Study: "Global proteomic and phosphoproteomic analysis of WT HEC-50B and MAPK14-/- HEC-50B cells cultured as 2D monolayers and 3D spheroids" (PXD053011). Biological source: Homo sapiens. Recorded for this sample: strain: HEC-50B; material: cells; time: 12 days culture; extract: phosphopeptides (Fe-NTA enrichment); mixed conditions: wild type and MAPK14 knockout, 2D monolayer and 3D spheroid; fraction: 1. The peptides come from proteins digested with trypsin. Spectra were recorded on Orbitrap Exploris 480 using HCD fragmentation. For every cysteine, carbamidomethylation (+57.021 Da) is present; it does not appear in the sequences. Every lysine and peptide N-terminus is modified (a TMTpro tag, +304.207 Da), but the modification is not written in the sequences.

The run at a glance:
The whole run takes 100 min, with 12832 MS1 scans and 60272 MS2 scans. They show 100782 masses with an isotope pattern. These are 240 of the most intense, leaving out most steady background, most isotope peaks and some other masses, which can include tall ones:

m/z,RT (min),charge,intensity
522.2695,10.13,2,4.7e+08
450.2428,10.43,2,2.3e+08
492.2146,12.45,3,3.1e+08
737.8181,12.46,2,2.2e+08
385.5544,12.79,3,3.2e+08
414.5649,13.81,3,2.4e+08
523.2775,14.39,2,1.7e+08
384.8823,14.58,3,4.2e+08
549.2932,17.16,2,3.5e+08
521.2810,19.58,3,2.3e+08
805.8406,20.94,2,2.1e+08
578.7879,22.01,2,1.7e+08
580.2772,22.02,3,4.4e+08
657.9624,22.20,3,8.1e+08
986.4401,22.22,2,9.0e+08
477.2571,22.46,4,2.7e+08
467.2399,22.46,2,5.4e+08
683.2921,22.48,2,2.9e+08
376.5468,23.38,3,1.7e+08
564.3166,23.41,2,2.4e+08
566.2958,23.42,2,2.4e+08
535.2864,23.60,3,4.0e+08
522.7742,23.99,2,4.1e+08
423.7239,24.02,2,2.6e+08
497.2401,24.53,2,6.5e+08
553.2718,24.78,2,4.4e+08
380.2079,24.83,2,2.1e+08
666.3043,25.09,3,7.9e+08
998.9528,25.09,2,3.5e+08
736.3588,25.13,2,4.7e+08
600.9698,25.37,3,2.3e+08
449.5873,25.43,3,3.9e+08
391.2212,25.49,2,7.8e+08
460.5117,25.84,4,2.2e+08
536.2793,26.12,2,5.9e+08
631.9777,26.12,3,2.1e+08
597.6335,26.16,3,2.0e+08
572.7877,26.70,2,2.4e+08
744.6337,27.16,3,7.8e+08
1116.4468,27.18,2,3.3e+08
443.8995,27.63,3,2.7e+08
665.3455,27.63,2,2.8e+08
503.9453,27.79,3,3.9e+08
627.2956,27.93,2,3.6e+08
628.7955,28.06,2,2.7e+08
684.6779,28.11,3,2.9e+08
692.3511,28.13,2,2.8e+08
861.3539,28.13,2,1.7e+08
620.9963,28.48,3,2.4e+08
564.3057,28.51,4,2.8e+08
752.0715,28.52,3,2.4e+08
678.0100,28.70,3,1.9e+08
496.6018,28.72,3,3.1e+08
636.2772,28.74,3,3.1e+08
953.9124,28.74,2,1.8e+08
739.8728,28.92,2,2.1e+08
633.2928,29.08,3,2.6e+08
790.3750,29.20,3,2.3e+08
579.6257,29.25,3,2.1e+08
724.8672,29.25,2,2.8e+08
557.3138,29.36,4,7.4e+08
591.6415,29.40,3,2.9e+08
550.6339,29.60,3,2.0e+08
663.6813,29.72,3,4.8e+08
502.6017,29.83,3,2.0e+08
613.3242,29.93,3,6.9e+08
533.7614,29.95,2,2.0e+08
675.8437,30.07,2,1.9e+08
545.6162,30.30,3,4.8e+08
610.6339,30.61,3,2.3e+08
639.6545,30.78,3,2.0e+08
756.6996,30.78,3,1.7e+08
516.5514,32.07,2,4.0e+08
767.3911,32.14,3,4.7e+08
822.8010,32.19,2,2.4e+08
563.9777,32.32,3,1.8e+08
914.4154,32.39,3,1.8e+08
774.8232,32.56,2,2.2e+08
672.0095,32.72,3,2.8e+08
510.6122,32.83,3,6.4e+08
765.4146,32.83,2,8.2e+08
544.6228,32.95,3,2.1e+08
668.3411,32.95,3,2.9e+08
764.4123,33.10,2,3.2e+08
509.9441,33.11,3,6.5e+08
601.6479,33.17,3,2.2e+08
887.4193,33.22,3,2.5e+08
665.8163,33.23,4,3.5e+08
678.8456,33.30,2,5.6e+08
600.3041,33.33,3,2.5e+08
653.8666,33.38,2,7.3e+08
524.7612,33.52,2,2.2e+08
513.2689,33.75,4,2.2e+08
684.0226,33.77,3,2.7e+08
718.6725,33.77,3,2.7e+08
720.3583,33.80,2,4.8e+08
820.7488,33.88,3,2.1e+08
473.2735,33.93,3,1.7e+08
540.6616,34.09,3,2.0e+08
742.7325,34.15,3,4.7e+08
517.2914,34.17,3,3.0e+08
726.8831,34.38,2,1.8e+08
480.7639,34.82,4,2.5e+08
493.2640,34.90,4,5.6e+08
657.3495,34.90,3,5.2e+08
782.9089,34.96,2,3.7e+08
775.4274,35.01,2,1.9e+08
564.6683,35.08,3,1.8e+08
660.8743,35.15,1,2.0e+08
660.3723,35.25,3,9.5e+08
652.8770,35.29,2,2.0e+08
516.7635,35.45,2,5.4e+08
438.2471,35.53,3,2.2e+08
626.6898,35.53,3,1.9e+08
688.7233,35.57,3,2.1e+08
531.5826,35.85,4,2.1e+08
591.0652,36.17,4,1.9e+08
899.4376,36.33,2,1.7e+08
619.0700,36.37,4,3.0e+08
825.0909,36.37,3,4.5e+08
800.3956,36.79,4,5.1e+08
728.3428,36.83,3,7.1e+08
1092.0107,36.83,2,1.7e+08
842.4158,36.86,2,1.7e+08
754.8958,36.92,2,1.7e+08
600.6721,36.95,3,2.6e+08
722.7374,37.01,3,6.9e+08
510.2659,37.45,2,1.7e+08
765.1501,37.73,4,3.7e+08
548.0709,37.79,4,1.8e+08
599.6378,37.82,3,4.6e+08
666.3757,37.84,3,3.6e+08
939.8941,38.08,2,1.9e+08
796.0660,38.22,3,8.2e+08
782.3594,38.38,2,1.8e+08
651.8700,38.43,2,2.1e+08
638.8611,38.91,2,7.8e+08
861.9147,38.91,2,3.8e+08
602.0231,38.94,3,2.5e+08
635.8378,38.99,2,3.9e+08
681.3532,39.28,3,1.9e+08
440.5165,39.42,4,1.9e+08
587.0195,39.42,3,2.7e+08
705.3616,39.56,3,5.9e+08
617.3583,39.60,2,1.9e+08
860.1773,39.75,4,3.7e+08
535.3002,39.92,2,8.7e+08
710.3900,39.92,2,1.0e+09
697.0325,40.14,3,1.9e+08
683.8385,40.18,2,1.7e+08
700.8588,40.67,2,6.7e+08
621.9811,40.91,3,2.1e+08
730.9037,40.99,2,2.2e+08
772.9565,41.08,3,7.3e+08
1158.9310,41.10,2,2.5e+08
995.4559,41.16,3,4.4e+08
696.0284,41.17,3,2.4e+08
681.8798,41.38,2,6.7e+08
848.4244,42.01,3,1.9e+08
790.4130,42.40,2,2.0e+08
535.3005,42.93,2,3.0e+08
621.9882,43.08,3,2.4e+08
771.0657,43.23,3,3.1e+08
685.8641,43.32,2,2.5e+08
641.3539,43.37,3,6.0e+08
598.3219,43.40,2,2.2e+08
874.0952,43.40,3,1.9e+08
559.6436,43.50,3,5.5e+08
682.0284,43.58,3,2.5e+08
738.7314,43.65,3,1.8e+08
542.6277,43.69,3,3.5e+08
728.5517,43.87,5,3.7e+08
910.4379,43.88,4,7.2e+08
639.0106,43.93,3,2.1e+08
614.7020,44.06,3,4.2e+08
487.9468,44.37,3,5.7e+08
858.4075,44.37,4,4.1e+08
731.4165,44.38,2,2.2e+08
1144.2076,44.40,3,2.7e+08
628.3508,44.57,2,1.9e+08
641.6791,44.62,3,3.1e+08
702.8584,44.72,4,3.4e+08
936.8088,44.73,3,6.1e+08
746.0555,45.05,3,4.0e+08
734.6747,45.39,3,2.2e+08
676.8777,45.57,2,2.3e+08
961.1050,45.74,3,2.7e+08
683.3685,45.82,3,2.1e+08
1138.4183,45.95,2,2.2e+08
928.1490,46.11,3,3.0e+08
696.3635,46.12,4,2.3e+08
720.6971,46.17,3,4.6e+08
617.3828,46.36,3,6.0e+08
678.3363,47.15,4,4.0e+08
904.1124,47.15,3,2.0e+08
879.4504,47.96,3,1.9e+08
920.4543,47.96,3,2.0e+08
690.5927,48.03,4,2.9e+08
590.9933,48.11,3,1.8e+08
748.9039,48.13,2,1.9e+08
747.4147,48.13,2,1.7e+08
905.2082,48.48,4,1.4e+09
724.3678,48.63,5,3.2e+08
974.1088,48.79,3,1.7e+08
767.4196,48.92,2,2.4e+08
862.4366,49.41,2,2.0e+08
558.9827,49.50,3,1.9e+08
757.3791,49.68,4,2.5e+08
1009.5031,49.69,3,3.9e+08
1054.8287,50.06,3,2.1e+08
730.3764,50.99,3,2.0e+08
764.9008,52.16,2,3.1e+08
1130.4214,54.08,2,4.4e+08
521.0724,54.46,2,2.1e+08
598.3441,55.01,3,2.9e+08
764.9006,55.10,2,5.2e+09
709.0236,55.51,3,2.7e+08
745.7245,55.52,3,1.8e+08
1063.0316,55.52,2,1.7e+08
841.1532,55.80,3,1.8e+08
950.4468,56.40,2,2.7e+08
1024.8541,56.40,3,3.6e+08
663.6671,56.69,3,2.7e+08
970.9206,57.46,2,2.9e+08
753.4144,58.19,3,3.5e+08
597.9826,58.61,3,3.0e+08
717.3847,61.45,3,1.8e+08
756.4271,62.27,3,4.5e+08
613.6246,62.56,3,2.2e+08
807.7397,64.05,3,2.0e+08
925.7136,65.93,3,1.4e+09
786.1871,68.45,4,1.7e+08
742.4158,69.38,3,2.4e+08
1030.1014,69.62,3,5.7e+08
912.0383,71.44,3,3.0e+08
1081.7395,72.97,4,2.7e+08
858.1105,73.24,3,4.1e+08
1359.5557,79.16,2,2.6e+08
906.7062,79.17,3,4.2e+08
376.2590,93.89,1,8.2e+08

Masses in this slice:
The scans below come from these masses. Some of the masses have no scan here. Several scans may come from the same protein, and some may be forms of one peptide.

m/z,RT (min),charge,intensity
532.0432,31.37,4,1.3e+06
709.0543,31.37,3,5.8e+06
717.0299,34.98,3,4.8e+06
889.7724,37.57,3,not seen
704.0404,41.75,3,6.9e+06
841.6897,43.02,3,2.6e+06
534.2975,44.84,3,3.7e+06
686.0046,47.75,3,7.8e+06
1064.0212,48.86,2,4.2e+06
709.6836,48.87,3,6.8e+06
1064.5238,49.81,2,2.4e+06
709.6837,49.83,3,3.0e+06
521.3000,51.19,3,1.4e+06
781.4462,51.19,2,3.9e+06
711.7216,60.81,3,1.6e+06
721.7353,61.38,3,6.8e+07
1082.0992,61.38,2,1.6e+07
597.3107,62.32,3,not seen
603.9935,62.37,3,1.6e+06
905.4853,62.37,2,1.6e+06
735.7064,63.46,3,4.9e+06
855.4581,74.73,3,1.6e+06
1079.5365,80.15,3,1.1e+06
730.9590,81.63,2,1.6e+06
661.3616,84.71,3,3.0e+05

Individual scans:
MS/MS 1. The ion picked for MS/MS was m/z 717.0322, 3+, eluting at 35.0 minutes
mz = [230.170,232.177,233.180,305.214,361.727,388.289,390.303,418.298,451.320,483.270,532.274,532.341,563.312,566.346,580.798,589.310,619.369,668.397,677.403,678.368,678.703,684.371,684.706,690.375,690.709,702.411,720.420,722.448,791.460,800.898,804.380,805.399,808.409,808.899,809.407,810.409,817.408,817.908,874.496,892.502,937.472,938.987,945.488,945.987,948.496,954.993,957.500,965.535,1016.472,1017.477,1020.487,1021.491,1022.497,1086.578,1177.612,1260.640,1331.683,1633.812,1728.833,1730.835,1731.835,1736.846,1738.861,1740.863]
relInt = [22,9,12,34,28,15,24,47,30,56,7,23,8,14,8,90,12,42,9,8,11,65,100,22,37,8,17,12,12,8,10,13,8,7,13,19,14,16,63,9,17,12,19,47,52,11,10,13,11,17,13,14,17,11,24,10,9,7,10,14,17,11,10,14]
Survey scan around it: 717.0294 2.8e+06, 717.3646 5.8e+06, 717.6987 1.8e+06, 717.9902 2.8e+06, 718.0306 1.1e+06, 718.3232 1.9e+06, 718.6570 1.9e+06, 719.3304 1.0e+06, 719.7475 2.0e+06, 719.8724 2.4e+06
Ranking:
1) INSTAT[+79.9663]PDQDRDK 99%
Matched peaks:
- 305.214: intact tag
- 361.727: y(3) 2+
- 390.303: a(1)
- 418.298: b(1)
- 451.320: y(1)
- 483.270: y(5) 2+
- 532.274: y(6)-NH3 2+
- 532.341: b(2)
- 566.346: y(2)
- 580.798: y(7)-NH3 2+
- 589.310: y(7) 2+
- 619.369: b(3)
- 684.371: p-H3PO4 3+
- 684.706: p-H3PO4 3+ iso1
- 702.411: b(4)-H2O
- 720.420: b(4)
- 722.448: y(3)
- 791.460: b(5)
- 800.898: b(12)-H3PO4 2+
- 817.408: y(12)-H3PO4 2+
- 817.908: y(12)-H3PO4 2+ iso1
- 874.496: b(6)-H3PO4
- 965.535: y(5)
- 1086.578: b(8)-H3PO4
- 1177.612: y(7)
- 1260.640: y(8)-H3PO4
- 1331.683: y(9)-H3PO4
- 1633.812: y(12)-H3PO4

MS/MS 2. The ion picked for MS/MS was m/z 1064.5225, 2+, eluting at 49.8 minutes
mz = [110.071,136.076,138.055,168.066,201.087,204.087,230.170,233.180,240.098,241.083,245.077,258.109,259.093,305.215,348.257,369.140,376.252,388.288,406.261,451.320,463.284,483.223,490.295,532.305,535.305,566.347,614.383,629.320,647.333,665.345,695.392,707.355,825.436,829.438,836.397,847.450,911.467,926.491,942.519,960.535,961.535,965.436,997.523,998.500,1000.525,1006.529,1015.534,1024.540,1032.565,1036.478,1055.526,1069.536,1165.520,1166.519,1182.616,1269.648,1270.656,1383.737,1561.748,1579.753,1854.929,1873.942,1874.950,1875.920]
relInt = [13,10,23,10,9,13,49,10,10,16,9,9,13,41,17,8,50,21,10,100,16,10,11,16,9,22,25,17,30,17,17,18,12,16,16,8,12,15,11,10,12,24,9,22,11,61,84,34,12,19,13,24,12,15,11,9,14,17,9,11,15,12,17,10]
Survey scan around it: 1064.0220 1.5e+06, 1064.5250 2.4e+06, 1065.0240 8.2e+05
Ranking:
1) ASSDLS[+79.9663]IASSEEDK isolated at M+1 60%
2) ASS[+79.9663]DLSIASSEEDK isolated at M+1 40%
The site of the modification is ambiguous.
Matched peaks for the first candidate:
- 305.215: intact tag
- 348.257: a(1)
- 376.252: b(1)
- 451.320: y(1)
- 463.284: b(2)
- 532.305: b(3)-H2O
- 566.347: y(2)
- 647.333: b(4)-H2O
- 665.345: b(4)
- 695.392: y(3)
- 847.450: b(6)-H3PO4
- 911.467: y(5)
- 960.535: b(7)-H3PO4
- 961.535: b(7)-H3PO4 iso1
- 998.500: y(6)
- 1069.536: y(7)
- 1182.616: y(8)

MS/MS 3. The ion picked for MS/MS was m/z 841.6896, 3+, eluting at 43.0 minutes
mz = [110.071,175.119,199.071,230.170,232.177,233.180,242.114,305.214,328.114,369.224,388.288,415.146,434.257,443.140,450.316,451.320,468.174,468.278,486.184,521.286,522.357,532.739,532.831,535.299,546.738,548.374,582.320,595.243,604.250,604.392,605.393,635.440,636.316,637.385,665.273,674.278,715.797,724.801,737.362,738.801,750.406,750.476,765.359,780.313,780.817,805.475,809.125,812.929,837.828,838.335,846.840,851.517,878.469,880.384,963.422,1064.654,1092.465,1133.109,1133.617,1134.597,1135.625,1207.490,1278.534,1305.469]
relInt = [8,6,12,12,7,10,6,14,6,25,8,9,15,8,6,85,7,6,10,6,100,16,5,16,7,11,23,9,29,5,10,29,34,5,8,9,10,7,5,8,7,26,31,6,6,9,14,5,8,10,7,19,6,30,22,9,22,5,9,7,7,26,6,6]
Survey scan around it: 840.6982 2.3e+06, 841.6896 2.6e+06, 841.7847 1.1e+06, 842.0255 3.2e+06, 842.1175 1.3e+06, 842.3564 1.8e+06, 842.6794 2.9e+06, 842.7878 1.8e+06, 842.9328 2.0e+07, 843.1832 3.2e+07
Ranking:
1) ESDEDT[+79.9663]EDAS[+79.9663]ETDLAK 98%
Matched peaks:
- 305.214: intact tag
- 434.257: b(1)
- 451.320: y(1)
- 521.286: b(2)
- 522.357: y(2)
- 635.440: y(3)
- 636.316: b(3)
- 737.362: a(4)
- 765.359: b(4)
- 851.517: y(5)
- 880.384: b(5)
- 963.422: b(6)-H3PO4
- 1092.465: b(7)-H3PO4
- 1207.490: b(8)-H3PO4
- 1278.534: b(9)-H3PO4
- 1305.469: b(8)

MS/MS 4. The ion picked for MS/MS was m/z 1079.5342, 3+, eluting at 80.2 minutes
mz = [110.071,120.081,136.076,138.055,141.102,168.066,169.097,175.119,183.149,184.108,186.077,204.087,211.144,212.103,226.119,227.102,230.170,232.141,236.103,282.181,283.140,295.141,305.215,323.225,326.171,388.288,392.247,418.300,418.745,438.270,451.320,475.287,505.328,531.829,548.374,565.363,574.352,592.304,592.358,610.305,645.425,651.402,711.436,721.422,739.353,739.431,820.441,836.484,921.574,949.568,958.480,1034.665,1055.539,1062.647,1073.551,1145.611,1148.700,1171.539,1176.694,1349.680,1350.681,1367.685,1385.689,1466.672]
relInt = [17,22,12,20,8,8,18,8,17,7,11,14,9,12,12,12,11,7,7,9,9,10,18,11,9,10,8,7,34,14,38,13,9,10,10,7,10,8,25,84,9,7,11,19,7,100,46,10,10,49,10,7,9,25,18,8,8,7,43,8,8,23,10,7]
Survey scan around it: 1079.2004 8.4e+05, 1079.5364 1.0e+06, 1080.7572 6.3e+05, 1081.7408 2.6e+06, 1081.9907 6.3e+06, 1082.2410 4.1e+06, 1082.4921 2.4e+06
Ranking:
1) SLSFPILNPALS[+79.9663]QPSQPSS[+79.9663]PLPGSHGR isolated at M+1 75%
2) SLSFPILNPALS[+79.9663]QPSQPS[+79.9663]SPLPGSHGR isolated at M+1 10%
3) SLSFPILNPALSQPS[+79.9663]QPSS[+79.9663]PLPGSHGR isolated at M+1 10%
The site of the modification is ambiguous.
Matched peaks for the first candidate:
- 110.071: immonium H
- 120.081: immonium F
- 141.102: internal PA-CO
- 169.097: internal PA
- 175.119: y(1)
- 183.149: internal PI-CO
- 184.108: internal NP-CO
- 211.144: internal PI
- 212.103: internal NP
- 226.119: internal QP
- 232.141: y(2)
- 282.181: internal PAL
- 283.140: internal NPA
- 305.215: intact tag
- 392.247: b(1)
- 438.270: internal PILN
- 505.328: b(2)
- 574.352: b(3)-H2O
- 592.358: b(3)
- 610.305: y(6)
- 711.436: a(4)
- 721.422: b(4)-H2O
- 739.431: b(4)
- 820.441: y(8)
- 836.484: b(5)
- 921.574: a(6)
- 949.568: b(6)
- 1062.647: b(7)
- 1073.551: y(11)-H3PO4
- 1148.700: a(8)
- 1176.694: b(8)
- 1385.689: y(14)-H3PO4

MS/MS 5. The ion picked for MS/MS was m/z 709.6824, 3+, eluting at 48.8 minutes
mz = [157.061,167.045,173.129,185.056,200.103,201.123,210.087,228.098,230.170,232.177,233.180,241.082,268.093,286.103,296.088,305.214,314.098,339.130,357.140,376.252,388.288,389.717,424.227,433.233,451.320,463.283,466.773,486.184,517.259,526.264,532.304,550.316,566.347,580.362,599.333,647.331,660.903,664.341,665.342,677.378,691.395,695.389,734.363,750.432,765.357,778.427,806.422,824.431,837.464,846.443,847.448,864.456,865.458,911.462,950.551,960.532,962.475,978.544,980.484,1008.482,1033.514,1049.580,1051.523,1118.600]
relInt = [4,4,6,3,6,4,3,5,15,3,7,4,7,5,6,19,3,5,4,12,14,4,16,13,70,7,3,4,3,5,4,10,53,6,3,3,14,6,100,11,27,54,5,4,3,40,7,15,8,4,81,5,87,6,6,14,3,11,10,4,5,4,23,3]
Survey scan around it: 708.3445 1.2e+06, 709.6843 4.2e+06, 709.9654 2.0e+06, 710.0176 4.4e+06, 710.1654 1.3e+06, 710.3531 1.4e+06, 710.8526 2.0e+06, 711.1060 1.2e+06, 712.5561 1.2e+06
Ranking:
1) ASSDLSIAS[+79.9663]SEEDK 98%
Matched peaks:
- 173.129: internal LS-CO
- 201.123: internal LS
- 305.214: intact tag
- 376.252: b(1)
- 451.320: y(1)
- 463.283: b(2)
- 526.264: y(7)-H3PO4 2+
- 532.304: b(3)-H2O
- 550.316: b(3)
- 566.347: y(2)
- 647.331: b(4)-H2O
- 665.342: b(4)
- 677.378: y(3)-H2O
- 695.389: y(3)
- 750.432: a(5)
- 778.427: b(5)
- 806.422: y(4)-H2O
- 824.431: y(4)
- 837.464: a(6)
- 847.448: b(6)-H2O
- 865.458: b(6)
- 911.462: y(5)
- 950.551: a(7)
- 960.532: b(7)-H2O
- 978.544: b(7)
- 980.484: y(6)-H3PO4
- 1049.580: b(8)
- 1051.523: y(7)-H3PO4
- 1118.600: b(9)-H3PO4

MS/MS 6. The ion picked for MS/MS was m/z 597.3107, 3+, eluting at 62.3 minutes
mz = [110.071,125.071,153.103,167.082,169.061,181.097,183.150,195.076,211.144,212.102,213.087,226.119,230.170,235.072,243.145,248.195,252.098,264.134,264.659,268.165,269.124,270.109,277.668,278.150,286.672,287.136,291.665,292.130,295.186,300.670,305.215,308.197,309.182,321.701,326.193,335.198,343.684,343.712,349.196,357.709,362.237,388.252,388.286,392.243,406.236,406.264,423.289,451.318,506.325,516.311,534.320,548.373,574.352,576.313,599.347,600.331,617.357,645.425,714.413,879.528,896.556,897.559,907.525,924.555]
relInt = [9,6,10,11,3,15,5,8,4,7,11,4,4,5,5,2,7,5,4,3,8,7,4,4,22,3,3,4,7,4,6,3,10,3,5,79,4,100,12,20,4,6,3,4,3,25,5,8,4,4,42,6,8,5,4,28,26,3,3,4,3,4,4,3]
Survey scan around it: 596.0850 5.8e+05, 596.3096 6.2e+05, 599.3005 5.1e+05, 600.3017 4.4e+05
Ranking: not identified

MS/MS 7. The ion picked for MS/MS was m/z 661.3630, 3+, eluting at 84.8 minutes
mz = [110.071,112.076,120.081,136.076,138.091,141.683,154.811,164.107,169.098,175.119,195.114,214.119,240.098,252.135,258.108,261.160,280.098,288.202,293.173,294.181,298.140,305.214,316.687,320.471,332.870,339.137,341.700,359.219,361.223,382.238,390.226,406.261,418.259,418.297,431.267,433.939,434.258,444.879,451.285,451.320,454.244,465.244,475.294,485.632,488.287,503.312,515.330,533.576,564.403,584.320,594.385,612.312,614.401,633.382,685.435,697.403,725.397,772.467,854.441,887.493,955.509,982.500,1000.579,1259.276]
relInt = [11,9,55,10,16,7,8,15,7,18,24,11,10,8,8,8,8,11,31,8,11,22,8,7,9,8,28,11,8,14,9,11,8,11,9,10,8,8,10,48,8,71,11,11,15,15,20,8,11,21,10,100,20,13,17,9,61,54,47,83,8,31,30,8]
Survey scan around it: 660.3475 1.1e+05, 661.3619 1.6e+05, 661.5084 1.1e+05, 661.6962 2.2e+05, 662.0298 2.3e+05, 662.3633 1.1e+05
Ranking:
1) CFLEQIDSAVNIIR 99%
Matched peaks:
- 120.081: immonium F
- 175.119: y(1)
- 214.119: internal VN
- 240.098: internal EQ-H2O
- 258.108: internal EQ
- 261.160: internal FL
- 288.202: y(2)
- 305.214: intact tag
- 465.244: b(1)
- 515.330: y(4)
- 584.320: a(2)
- 612.312: b(2)
- 614.401: y(5)
- 685.435: y(6)
- 697.403: a(3)
- 725.397: b(3)
- 772.467: y(7)
- 854.441: b(4)
- 887.493: y(8)
- 982.500: b(5)
- 1000.579: y(9)

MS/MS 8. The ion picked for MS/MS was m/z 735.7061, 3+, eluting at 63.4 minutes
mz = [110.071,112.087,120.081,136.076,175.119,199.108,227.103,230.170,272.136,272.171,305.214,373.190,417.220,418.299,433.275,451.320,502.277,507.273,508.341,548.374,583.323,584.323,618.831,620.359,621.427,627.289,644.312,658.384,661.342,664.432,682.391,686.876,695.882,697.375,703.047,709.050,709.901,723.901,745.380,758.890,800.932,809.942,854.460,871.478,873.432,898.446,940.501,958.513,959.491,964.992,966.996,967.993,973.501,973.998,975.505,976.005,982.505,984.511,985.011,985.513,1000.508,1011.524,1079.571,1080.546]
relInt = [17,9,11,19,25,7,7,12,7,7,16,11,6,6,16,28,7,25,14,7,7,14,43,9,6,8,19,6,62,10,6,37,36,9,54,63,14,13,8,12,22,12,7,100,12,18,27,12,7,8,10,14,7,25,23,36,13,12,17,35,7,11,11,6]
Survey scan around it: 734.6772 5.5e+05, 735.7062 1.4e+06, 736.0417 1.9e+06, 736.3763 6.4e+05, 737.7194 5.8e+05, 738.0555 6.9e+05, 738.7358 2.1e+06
Ranking:
1) SDLDYIRS[+79.9663]PLPFQNR 99%
Matched peaks:
- 112.087: immonium R-NH3
- 120.081: immonium F
- 136.076: immonium Y
- 175.119: y(1)
- 272.136: y(2)-NH3
- 305.214: intact tag
- 373.190: internal PFQ
- 417.220: y(3)
- 507.273: b(2)
- 583.323: internal PLPFQ
- 584.323: b(7) 2+
- 618.831: b(8)-H3PO4 2+
- 620.359: b(3)
- 644.312: y(5)-NH3
- 661.342: y(5)
- 686.876: y(11)-H3PO4 2+
- 703.047: p-H3PO4 3+
- 723.901: b(10)-H3PO4 2+
- 800.932: y(13)-H3PO4 2+
- 854.460: y(7)-NH3
- 871.478: y(7)
- 898.446: b(5)
- 940.501: y(8)-H3PO4
- 1011.524: b(6)

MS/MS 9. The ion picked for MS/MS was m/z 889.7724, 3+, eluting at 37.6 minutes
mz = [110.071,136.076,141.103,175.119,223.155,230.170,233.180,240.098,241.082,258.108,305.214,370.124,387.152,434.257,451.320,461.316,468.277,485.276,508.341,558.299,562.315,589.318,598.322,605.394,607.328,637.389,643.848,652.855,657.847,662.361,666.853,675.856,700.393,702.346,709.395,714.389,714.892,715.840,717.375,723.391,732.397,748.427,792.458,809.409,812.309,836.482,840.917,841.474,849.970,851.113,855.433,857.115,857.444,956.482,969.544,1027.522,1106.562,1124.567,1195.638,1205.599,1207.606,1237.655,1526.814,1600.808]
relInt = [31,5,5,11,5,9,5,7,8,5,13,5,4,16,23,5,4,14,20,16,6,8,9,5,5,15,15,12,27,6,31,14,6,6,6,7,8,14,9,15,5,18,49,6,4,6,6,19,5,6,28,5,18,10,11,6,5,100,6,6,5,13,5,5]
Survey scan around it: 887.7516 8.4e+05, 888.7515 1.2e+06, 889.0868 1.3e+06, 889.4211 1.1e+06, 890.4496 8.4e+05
Ranking:
1) RPASPSS[+79.9663]PEHLPATPAESPAQR 55%
2) RPAS[+79.9663]PSSPEHLPATPAESPAQR 30%
3) RPASPS[+79.9663]SPEHLPATPAESPAQR 5%
The site of the modification is ambiguous.
Matched peaks for the first candidate:
- 110.071: immonium H
- 175.119: y(1)
- 305.214: intact tag
- 461.316: b(1)
- 485.276: b(7)-H3PO4 2+
- 558.299: y(5)
- 598.322: b(9)-H3PO4 2+
- 666.853: b(10)-H3PO4 2+
- 715.840: b(10) 2+
- 723.391: b(11)-H3PO4 2+
- 855.433: y(8)
- 857.115: p-H3PO4 3+
- 956.482: y(9)
- 969.544: b(7)-H3PO4
- 1027.522: y(10)
- 1106.562: y(11)-H2O
- 1124.567: y(11)
- 1195.638: b(9)-H3PO4
- 1237.655: y(12)
- 1600.808: y(15)

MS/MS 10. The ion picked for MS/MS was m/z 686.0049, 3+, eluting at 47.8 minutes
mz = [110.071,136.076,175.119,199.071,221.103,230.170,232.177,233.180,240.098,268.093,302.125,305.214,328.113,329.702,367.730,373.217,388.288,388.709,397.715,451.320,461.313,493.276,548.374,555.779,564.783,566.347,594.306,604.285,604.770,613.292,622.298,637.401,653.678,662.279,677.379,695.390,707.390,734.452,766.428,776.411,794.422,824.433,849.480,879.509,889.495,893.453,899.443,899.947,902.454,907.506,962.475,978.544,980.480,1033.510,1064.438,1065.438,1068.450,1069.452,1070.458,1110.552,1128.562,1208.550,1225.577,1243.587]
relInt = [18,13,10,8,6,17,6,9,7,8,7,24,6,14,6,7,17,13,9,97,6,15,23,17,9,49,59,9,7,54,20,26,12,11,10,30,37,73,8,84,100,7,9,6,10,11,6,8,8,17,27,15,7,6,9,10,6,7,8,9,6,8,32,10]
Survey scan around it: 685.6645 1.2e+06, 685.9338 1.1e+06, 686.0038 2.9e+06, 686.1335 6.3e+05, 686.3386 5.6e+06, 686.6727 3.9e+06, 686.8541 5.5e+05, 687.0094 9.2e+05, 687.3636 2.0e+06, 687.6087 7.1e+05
Relative to scan 5, the neutral mass is about 71.03 Da lighter. Recurring here: scan 5's y(1), y(2), y(3) and y(4). Shifted by that mass: that scan's b(4) to 594.306 (b(3) here), b(5) to 707.390 (b(4) here), b(6) to 794.422 (b(5) here), b(7) to 907.506 (b(6) here), b(8) to 978.544 (b(7) here).
Ranking:
1) SSDLSIASS[+79.9663]EEDK 75%
2) SSDLSIAS[+79.9663]SEEDK 25%
The site of the modification is ambiguous.
Matched peaks for the first candidate:
- 305.214: intact tag
- 451.320: y(1)
- 566.347: y(2)
- 594.306: b(3)
- 677.379: y(3)-H2O
- 695.390: y(3)
- 707.390: b(4)
- 766.428: a(5)
- 776.411: b(5)-H2O
- 794.422: b(5)
- 824.433: y(4)
- 879.509: a(6)
- 889.495: b(6)-H2O
- 893.453: y(5)-H3PO4
- 907.506: b(6)
- 978.544: b(7)
- 980.480: y(6)-H3PO4

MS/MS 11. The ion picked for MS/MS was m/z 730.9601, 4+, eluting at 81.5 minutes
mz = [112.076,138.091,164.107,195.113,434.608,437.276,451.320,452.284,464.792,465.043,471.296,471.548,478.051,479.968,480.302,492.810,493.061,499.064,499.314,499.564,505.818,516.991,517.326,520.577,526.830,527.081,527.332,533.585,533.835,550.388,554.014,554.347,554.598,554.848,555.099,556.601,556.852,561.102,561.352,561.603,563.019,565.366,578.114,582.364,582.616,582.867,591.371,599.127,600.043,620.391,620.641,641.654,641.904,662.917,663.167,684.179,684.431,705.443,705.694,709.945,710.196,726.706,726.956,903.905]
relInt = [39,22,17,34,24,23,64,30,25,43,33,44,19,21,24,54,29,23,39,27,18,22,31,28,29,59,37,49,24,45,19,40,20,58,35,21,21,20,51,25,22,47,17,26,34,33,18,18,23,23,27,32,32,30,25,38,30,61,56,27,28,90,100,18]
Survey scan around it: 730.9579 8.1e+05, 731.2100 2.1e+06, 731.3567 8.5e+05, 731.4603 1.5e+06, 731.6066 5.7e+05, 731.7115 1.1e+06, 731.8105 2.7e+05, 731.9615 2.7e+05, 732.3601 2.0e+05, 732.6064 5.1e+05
Ranking: no peptide assigned

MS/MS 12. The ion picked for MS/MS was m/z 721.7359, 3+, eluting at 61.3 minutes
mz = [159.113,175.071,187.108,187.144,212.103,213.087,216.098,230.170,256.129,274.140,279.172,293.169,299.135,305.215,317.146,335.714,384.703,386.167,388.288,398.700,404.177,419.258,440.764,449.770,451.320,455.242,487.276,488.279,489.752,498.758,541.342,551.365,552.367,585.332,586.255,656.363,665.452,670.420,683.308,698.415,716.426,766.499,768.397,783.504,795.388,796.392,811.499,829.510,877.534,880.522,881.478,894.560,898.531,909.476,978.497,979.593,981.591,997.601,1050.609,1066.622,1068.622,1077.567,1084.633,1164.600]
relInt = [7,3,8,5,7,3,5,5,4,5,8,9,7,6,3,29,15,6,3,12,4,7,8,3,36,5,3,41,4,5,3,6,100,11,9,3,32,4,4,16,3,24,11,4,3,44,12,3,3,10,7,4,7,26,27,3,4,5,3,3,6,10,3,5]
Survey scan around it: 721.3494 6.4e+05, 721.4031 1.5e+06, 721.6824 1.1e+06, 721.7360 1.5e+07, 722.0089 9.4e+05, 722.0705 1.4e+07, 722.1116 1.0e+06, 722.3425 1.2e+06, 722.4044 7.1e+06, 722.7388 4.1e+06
Ranking:
1) NS[+79.9663]PLLSVSSQTITK 99%
Matched peaks:
- 159.113: internal SV-CO
- 175.071: internal SS
- 187.108: internal SV
- 216.098: internal SQ
- 256.129: internal SVS-H2O
- 274.140: internal SVS
- 299.135: internal SQT-H2O
- 305.215: intact tag
- 317.146: internal SQT
- 404.177: internal SSQT
- 419.258: b(1)
- 451.320: y(1)
- 488.279: b(2)-H3PO4
- 552.367: y(2)
- 585.332: b(3)-H3PO4
- 586.255: b(2)
- 665.452: y(3)
- 683.308: b(3)
- 698.415: b(4)-H3PO4
- 766.499: y(4)
- 768.397: a(4)
- 796.392: b(4)
- 811.499: b(5)-H3PO4
- 877.534: y(5)-NH3
- 881.478: a(5)
- 894.560: y(5)
- 898.531: b(6)-H3PO4
- 909.476: b(5)
- 978.497: b(6)-H2O
- 981.591: y(6)
- 997.601: b(7)-H3PO4
- 1050.609: y(7)-H2O
- 1068.622: y(7)
- 1077.567: b(7)-H2O
- 1084.633: b(8)-H3PO4
- 1164.600: b(8)-H2O

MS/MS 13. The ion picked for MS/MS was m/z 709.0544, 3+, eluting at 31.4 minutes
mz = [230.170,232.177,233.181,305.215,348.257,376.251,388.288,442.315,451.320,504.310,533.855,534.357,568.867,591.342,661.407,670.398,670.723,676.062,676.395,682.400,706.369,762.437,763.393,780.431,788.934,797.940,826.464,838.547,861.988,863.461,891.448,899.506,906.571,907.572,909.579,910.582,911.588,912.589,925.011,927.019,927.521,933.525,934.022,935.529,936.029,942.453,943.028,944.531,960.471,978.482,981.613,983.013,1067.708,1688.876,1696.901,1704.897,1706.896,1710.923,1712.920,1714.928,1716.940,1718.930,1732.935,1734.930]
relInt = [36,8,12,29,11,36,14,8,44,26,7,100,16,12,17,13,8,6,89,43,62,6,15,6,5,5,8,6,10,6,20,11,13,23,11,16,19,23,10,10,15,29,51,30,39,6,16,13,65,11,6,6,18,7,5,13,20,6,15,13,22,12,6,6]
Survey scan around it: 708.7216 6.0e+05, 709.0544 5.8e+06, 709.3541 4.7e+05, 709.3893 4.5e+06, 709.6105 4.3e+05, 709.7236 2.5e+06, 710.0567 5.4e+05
Ranking:
1) AQSDGQS[+79.9663]PSKK 99%
Matched peaks:
- 305.215: intact tag
- 348.257: a(1)
- 376.251: b(1)
- 442.315: y(2) 2+
- 451.320: y(1)
- 504.310: b(2)
- 534.357: y(4) 2+
- 568.867: y(5)-H3PO4 2+
- 591.342: b(3)
- 661.407: y(7)-H3PO4 2+
- 676.395: p-H3PO4 3+
- 706.369: b(4)
- 762.437: y(9)-H3PO4 2+
- 763.393: b(5)
- 788.934: b(10)-H3PO4 2+
- 826.464: y(10)-H3PO4 2+
- 891.448: b(6)
- 960.471: b(7)-H3PO4
- 1067.708: y(4)

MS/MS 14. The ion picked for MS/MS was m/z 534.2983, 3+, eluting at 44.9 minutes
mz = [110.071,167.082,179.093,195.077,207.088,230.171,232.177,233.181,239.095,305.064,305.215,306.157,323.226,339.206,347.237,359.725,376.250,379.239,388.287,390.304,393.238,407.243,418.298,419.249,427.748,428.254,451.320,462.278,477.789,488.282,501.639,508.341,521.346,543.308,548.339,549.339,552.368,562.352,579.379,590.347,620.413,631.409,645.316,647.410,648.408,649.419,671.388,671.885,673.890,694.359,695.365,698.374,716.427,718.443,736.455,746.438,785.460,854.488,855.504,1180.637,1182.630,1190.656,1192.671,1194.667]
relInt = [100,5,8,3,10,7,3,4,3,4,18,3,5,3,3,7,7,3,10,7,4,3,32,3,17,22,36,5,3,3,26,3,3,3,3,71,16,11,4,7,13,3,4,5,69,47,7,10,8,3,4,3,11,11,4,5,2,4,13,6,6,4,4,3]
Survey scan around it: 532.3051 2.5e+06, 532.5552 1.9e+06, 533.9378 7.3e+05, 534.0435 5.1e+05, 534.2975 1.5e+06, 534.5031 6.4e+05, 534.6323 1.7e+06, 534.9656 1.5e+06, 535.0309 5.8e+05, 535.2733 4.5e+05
Ranking:
1) IMVHS[+79.9663]PTK 99%
Matched peaks:
- 110.071: immonium H
- 305.064: internal HS[+79.9663]
- 305.215: intact tag
- 359.725: y(4)-H3PO4 2+
- 390.304: a(1)
- 393.238: b(4) 2+
- 418.298: b(1)
- 427.748: b(5)-H3PO4 2+
- 428.254: y(5)-H3PO4 2+
- 451.320: y(1)
- 477.789: y(6)-H3PO4 2+
- 501.639: p-H3PO4 3+
- 521.346: a(2)
- 543.308: y(7)-H3PO4 2+
- 549.339: b(2)
- 552.368: y(2)
- 620.413: a(3)
- 631.409: y(3)-H2O
- 648.408: b(3)
- 649.419: y(3)
- 718.443: y(4)-H3PO4
- 785.460: b(4)
- 854.488: b(5)-H3PO4
- 855.504: y(5)-H3PO4

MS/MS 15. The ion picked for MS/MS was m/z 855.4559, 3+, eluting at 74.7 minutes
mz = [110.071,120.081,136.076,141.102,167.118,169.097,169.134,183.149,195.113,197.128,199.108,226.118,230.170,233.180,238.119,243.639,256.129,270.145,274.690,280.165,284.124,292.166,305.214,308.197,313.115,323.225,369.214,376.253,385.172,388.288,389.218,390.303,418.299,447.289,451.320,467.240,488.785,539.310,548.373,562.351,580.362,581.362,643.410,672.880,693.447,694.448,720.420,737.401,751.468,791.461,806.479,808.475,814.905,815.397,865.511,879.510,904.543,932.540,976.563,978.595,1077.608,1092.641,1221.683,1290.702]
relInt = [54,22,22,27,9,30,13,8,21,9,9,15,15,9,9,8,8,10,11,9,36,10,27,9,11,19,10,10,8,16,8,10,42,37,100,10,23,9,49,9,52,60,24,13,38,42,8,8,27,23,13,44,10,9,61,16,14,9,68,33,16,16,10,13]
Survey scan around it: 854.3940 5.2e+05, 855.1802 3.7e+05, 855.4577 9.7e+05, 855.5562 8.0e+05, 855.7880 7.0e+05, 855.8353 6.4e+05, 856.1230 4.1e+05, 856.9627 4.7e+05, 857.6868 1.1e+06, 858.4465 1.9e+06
Ranking:
1) LYIGNLNES[+79.9663]VTPADLEK 98%
Matched peaks:
- 136.076: immonium Y
- 141.102: internal PA-CO
- 169.097: internal PA
- 199.108: internal TP
- 270.145: internal TPA
- 284.124: internal PAD
- 305.214: intact tag
- 369.214: internal VTPA
- 385.172: internal TPAD
- 390.303: a(1)
- 418.299: b(1)
- 451.320: y(1)
- 488.785: y(6) 2+
- 539.310: y(7) 2+
- 562.351: y(2)-H2O
- 580.362: y(2)
- 581.362: b(2)
- 693.447: y(3)
- 694.448: b(3)
- 751.468: b(4)
- 808.475: y(4)
- 865.511: b(5)
- 879.510: y(5)
- 976.563: y(6)
- 978.595: b(6)
- 1077.608: y(7)
- 1092.641: b(7)
- 1221.683: b(8)
- 1290.702: b(9)-H3PO4

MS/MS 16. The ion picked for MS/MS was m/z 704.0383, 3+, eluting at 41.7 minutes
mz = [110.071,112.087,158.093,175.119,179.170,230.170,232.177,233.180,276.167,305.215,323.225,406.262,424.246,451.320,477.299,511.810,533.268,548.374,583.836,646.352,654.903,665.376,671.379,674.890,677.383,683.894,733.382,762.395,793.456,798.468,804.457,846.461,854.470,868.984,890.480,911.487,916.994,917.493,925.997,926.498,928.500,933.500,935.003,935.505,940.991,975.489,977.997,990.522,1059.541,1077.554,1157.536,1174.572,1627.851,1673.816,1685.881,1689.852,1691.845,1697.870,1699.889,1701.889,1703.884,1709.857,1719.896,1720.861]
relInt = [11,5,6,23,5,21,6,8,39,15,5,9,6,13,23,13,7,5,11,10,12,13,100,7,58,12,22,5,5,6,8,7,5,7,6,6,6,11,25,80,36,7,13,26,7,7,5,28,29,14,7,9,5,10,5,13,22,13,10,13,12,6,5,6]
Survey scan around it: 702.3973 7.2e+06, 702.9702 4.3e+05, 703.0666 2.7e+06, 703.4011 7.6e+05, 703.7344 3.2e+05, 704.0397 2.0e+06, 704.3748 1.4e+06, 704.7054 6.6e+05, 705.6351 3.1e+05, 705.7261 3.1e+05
Ranking:
1) TKDS[+79.9663]GSISLQETR 99%
Matched peaks:
- 112.087: immonium R-NH3
- 158.093: y(1)-NH3
- 175.119: y(1)
- 276.167: y(2)
- 305.215: intact tag
- 406.262: b(1)
- 477.299: b(3) 2+
- 511.810: b(4)-H3PO4 2+
- 533.268: y(4)
- 583.836: b(6)-H3PO4 2+
- 646.352: y(5)
- 671.379: p-H3PO4 3+
- 683.894: b(8)-H3PO4 2+
- 733.382: y(6)
- 846.461: y(7)
- 868.984: b(11)-H3PO4 2+
- 933.500: y(8)
- 990.522: y(9)
- 1059.541: y(10)-H3PO4
- 1174.572: y(11)-H3PO4

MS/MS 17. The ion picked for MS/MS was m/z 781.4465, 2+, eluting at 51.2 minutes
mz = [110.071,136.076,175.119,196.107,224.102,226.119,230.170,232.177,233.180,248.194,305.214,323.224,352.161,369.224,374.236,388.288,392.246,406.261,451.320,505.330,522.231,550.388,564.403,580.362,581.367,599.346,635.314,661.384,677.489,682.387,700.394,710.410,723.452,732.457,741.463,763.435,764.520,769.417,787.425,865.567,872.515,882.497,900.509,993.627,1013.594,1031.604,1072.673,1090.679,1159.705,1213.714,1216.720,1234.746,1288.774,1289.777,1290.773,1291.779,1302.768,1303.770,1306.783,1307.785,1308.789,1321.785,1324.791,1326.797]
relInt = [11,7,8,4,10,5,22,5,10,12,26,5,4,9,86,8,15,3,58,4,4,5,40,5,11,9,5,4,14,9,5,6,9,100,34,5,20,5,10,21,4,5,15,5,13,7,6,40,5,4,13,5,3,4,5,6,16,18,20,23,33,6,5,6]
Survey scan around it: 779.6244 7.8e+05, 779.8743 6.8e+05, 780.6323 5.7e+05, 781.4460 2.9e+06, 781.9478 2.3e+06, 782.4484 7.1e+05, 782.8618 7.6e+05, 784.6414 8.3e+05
Ranking:
1) S[+79.9663]PQTSILK 99%
Matched peaks:
- 305.214: intact tag
- 451.320: y(1)
- 564.403: y(2)
- 599.346: b(3)-H3PO4
- 677.489: y(3)
- 700.394: b(4)-H3PO4
- 732.457: p-H3PO4 2+
- 764.520: y(4)
- 787.425: b(5)-H3PO4
- 865.567: y(5)
- 900.509: b(6)-H3PO4
- 993.627: y(6)
- 1013.594: b(7)-H3PO4
- 1072.673: y(7)-H2O
- 1090.679: y(7)

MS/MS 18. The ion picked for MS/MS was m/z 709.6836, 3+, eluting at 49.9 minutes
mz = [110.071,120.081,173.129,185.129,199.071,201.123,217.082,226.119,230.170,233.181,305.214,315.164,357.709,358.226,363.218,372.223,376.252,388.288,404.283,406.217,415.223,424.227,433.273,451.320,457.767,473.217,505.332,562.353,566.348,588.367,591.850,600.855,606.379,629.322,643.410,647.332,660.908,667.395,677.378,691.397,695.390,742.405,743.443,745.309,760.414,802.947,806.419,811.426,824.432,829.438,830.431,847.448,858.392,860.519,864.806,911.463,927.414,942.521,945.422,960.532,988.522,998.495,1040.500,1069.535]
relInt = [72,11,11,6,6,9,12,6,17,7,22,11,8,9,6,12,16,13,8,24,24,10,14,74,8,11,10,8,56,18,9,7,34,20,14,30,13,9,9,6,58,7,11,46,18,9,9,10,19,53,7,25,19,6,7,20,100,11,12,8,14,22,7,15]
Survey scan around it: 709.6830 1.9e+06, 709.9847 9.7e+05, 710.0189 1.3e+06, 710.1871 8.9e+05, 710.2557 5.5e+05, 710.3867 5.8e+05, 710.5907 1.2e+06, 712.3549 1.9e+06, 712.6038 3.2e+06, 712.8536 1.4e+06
Same precursor as scan 5. A modification may sit on another residue here, which would move the fragments between the two sites. Shared peaks include scan 5's b(1), y(1), y(2), y(3), y(4) and y(5).
Ranking:
1) ASS[+79.9663]DLSIASSEEDK 50%
2) AS[+79.9663]SDLSIASSEEDK 45%
The site of the modification is ambiguous.
Matched peaks for the first candidate:
- 173.129: internal LS-CO
- 185.129: internal IA
- 199.071: internal SE-H2O
- 201.123: internal LS
- 217.082: internal SE
- 305.214: intact tag
- 376.252: b(1)
- 451.320: y(1)
- 566.348: y(2)
- 647.332: b(4)-H3PO4
- 677.378: y(3)-H2O
- 695.390: y(3)
- 745.309: b(4)
- 760.414: b(5)-H3PO4
- 806.419: y(4)-H2O
- 824.432: y(4)
- 847.448: b(6)-H3PO4
- 858.392: b(5)
- 911.463: y(5)
- 927.414: b(6)-H2O
- 945.422: b(6)
- 960.532: b(7)-H3PO4
- 998.495: y(6)
- 1040.500: b(7)-H2O
- 1069.535: y(7)

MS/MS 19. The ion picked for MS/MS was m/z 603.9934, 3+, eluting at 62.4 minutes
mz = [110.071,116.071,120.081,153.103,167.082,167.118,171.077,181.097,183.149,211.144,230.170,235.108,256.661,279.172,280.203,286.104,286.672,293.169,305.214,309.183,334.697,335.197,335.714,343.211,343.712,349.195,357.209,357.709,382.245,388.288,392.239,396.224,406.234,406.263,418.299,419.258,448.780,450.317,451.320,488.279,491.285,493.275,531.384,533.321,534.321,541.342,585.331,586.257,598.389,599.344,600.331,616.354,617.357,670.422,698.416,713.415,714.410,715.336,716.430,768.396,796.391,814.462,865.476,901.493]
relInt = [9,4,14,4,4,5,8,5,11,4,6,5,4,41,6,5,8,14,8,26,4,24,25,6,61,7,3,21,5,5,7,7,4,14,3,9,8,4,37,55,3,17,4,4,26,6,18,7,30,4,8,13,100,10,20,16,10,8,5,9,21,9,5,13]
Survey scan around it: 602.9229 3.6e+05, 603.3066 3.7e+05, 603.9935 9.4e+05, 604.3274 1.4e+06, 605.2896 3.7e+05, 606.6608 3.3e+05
Ranking:
1) NS[+79.9663]PLLSTDFK 99%
Matched peaks:
- 120.081: immonium F
- 305.214: intact tag
- 357.209: y(3) 2+
- 419.258: b(1)
- 451.320: y(1)
- 488.279: b(2)-H3PO4
- 585.331: b(3)-H3PO4
- 586.257: b(2)
- 598.389: y(2)
- 698.416: b(4)-H3PO4
- 713.415: y(3)
- 768.396: a(4)
- 796.391: b(4)
- 814.462: y(4)
- 901.493: y(5)

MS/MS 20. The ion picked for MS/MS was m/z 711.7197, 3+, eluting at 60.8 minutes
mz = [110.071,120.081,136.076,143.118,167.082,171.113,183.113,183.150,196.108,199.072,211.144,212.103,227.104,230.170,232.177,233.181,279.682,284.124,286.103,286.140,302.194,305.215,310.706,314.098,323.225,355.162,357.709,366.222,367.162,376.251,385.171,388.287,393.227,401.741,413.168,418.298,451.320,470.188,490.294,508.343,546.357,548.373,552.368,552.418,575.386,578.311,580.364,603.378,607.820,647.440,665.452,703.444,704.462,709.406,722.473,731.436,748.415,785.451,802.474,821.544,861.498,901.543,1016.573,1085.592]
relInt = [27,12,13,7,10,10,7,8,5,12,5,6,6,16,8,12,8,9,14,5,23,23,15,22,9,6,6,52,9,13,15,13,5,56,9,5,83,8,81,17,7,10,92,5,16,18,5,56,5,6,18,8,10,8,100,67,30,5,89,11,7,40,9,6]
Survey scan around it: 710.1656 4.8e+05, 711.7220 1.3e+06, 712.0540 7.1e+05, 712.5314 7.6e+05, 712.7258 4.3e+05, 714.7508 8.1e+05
Ranking:
1) ANIQAVDS[+79.9663]EVGLTK 99%
Matched peaks:
- 143.118: internal AV-CO
- 171.113: internal AV
- 286.140: internal AVD
- 305.215: intact tag
- 376.251: b(1)
- 451.320: y(1)
- 490.294: b(2)
- 552.368: y(2)
- 575.386: a(3)
- 603.378: b(3)
- 647.440: y(3)-H2O
- 665.452: y(3)
- 703.444: a(4)
- 704.462: y(4)-H2O
- 722.473: y(4)
- 731.436: b(4)
- 785.451: b(5)-NH3
- 802.474: b(5)
- 821.544: y(5)
- 901.543: b(6)
- 1016.573: b(7)
- 1085.592: b(8)-H3PO4

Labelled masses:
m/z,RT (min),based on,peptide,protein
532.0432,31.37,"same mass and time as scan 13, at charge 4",AQSDGQS[+79.9663]PSKK,AKAP9
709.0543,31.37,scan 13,AQSDGQS[+79.9663]PSKK,AKAP9
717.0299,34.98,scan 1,INSTAT[+79.9663]PDQDRDK,SLK
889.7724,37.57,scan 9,RPASPSS[+79.9663]PEHLPATPAESPAQR (site uncertain),SUDS3
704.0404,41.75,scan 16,TKDS[+79.9663]GSISLQETR,SLK
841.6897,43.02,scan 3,ESDEDT[+79.9663]EDAS[+79.9663]ETDLAK,SUDS3
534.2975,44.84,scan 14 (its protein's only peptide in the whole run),IMVHS[+79.9663]PTK,MYSM1 (rests on one peptide)
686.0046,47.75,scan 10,SSDLSIASS[+79.9663]EEDK (site uncertain),SLK
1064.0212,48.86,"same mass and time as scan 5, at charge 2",ASSDLSIAS[+79.9663]SEEDK,SLK
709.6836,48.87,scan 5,ASSDLSIAS[+79.9663]SEEDK,SLK
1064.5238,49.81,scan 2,ASSDLS[+79.9663]IASSEEDK isolated at M+1 (site uncertain),SLK
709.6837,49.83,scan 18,ASS[+79.9663]DLSIASSEEDK (site uncertain),SLK
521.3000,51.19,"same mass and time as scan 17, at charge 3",S[+79.9663]PQTSILK,RNF214
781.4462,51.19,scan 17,S[+79.9663]PQTSILK,RNF214
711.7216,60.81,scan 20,ANIQAVDS[+79.9663]EVGLTK,SLK
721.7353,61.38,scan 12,NS[+79.9663]PLLSVSSQTITK,RNF214
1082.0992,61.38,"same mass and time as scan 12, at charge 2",NS[+79.9663]PLLSVSSQTITK,RNF214
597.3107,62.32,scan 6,unassigned,-
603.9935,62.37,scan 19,NS[+79.9663]PLLSTDFK,a variant or close relative of RNF214
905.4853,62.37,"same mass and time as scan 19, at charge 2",NS[+79.9663]PLLSTDFK,a variant or close relative of RNF214
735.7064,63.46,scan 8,SDLDYIRS[+79.9663]PLPFQNR,AKAP9
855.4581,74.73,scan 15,LYIGNLNES[+79.9663]VTPADLEK,IGF2BP1
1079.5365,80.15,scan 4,SLSFPILNPALS[+79.9663]QPSQPSS[+79.9663]PLPGSHGR isolated at M+1 (site uncertain),RNF214
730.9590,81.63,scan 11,unassigned,-
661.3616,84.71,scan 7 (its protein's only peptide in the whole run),CFLEQIDSAVNIIR,OAS2 (rests on one peptide)

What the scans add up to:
- Scans 1, 2, 5, 10, 16, 18 and 20: 5 peptides of STE20-like serine/threonine-protein kinase (SLK, Q9H2G2). These scans cover residues 339-352, 511-524, 774-786 and 1092-1104 of its 1235 residues.
- Scans 3 and 9: 2 peptides of Sin3 histone deacetylase corepressor complex component SDS3 (SUDS3, Q9H7L9). These scans cover residues 44-59 and 231-252 of its 328 residues.
- Scans 4, 12, 17 and 19: 4 peptides of RING finger protein 214 (RNF214, Q8ND24) or of its close relatives.
- Scans 8 and 13: 2 peptides of A-kinase anchor protein 9 (AKAP9, Q99996). These scans cover residues 25-35 and 3835-3849 of its 3907 residues.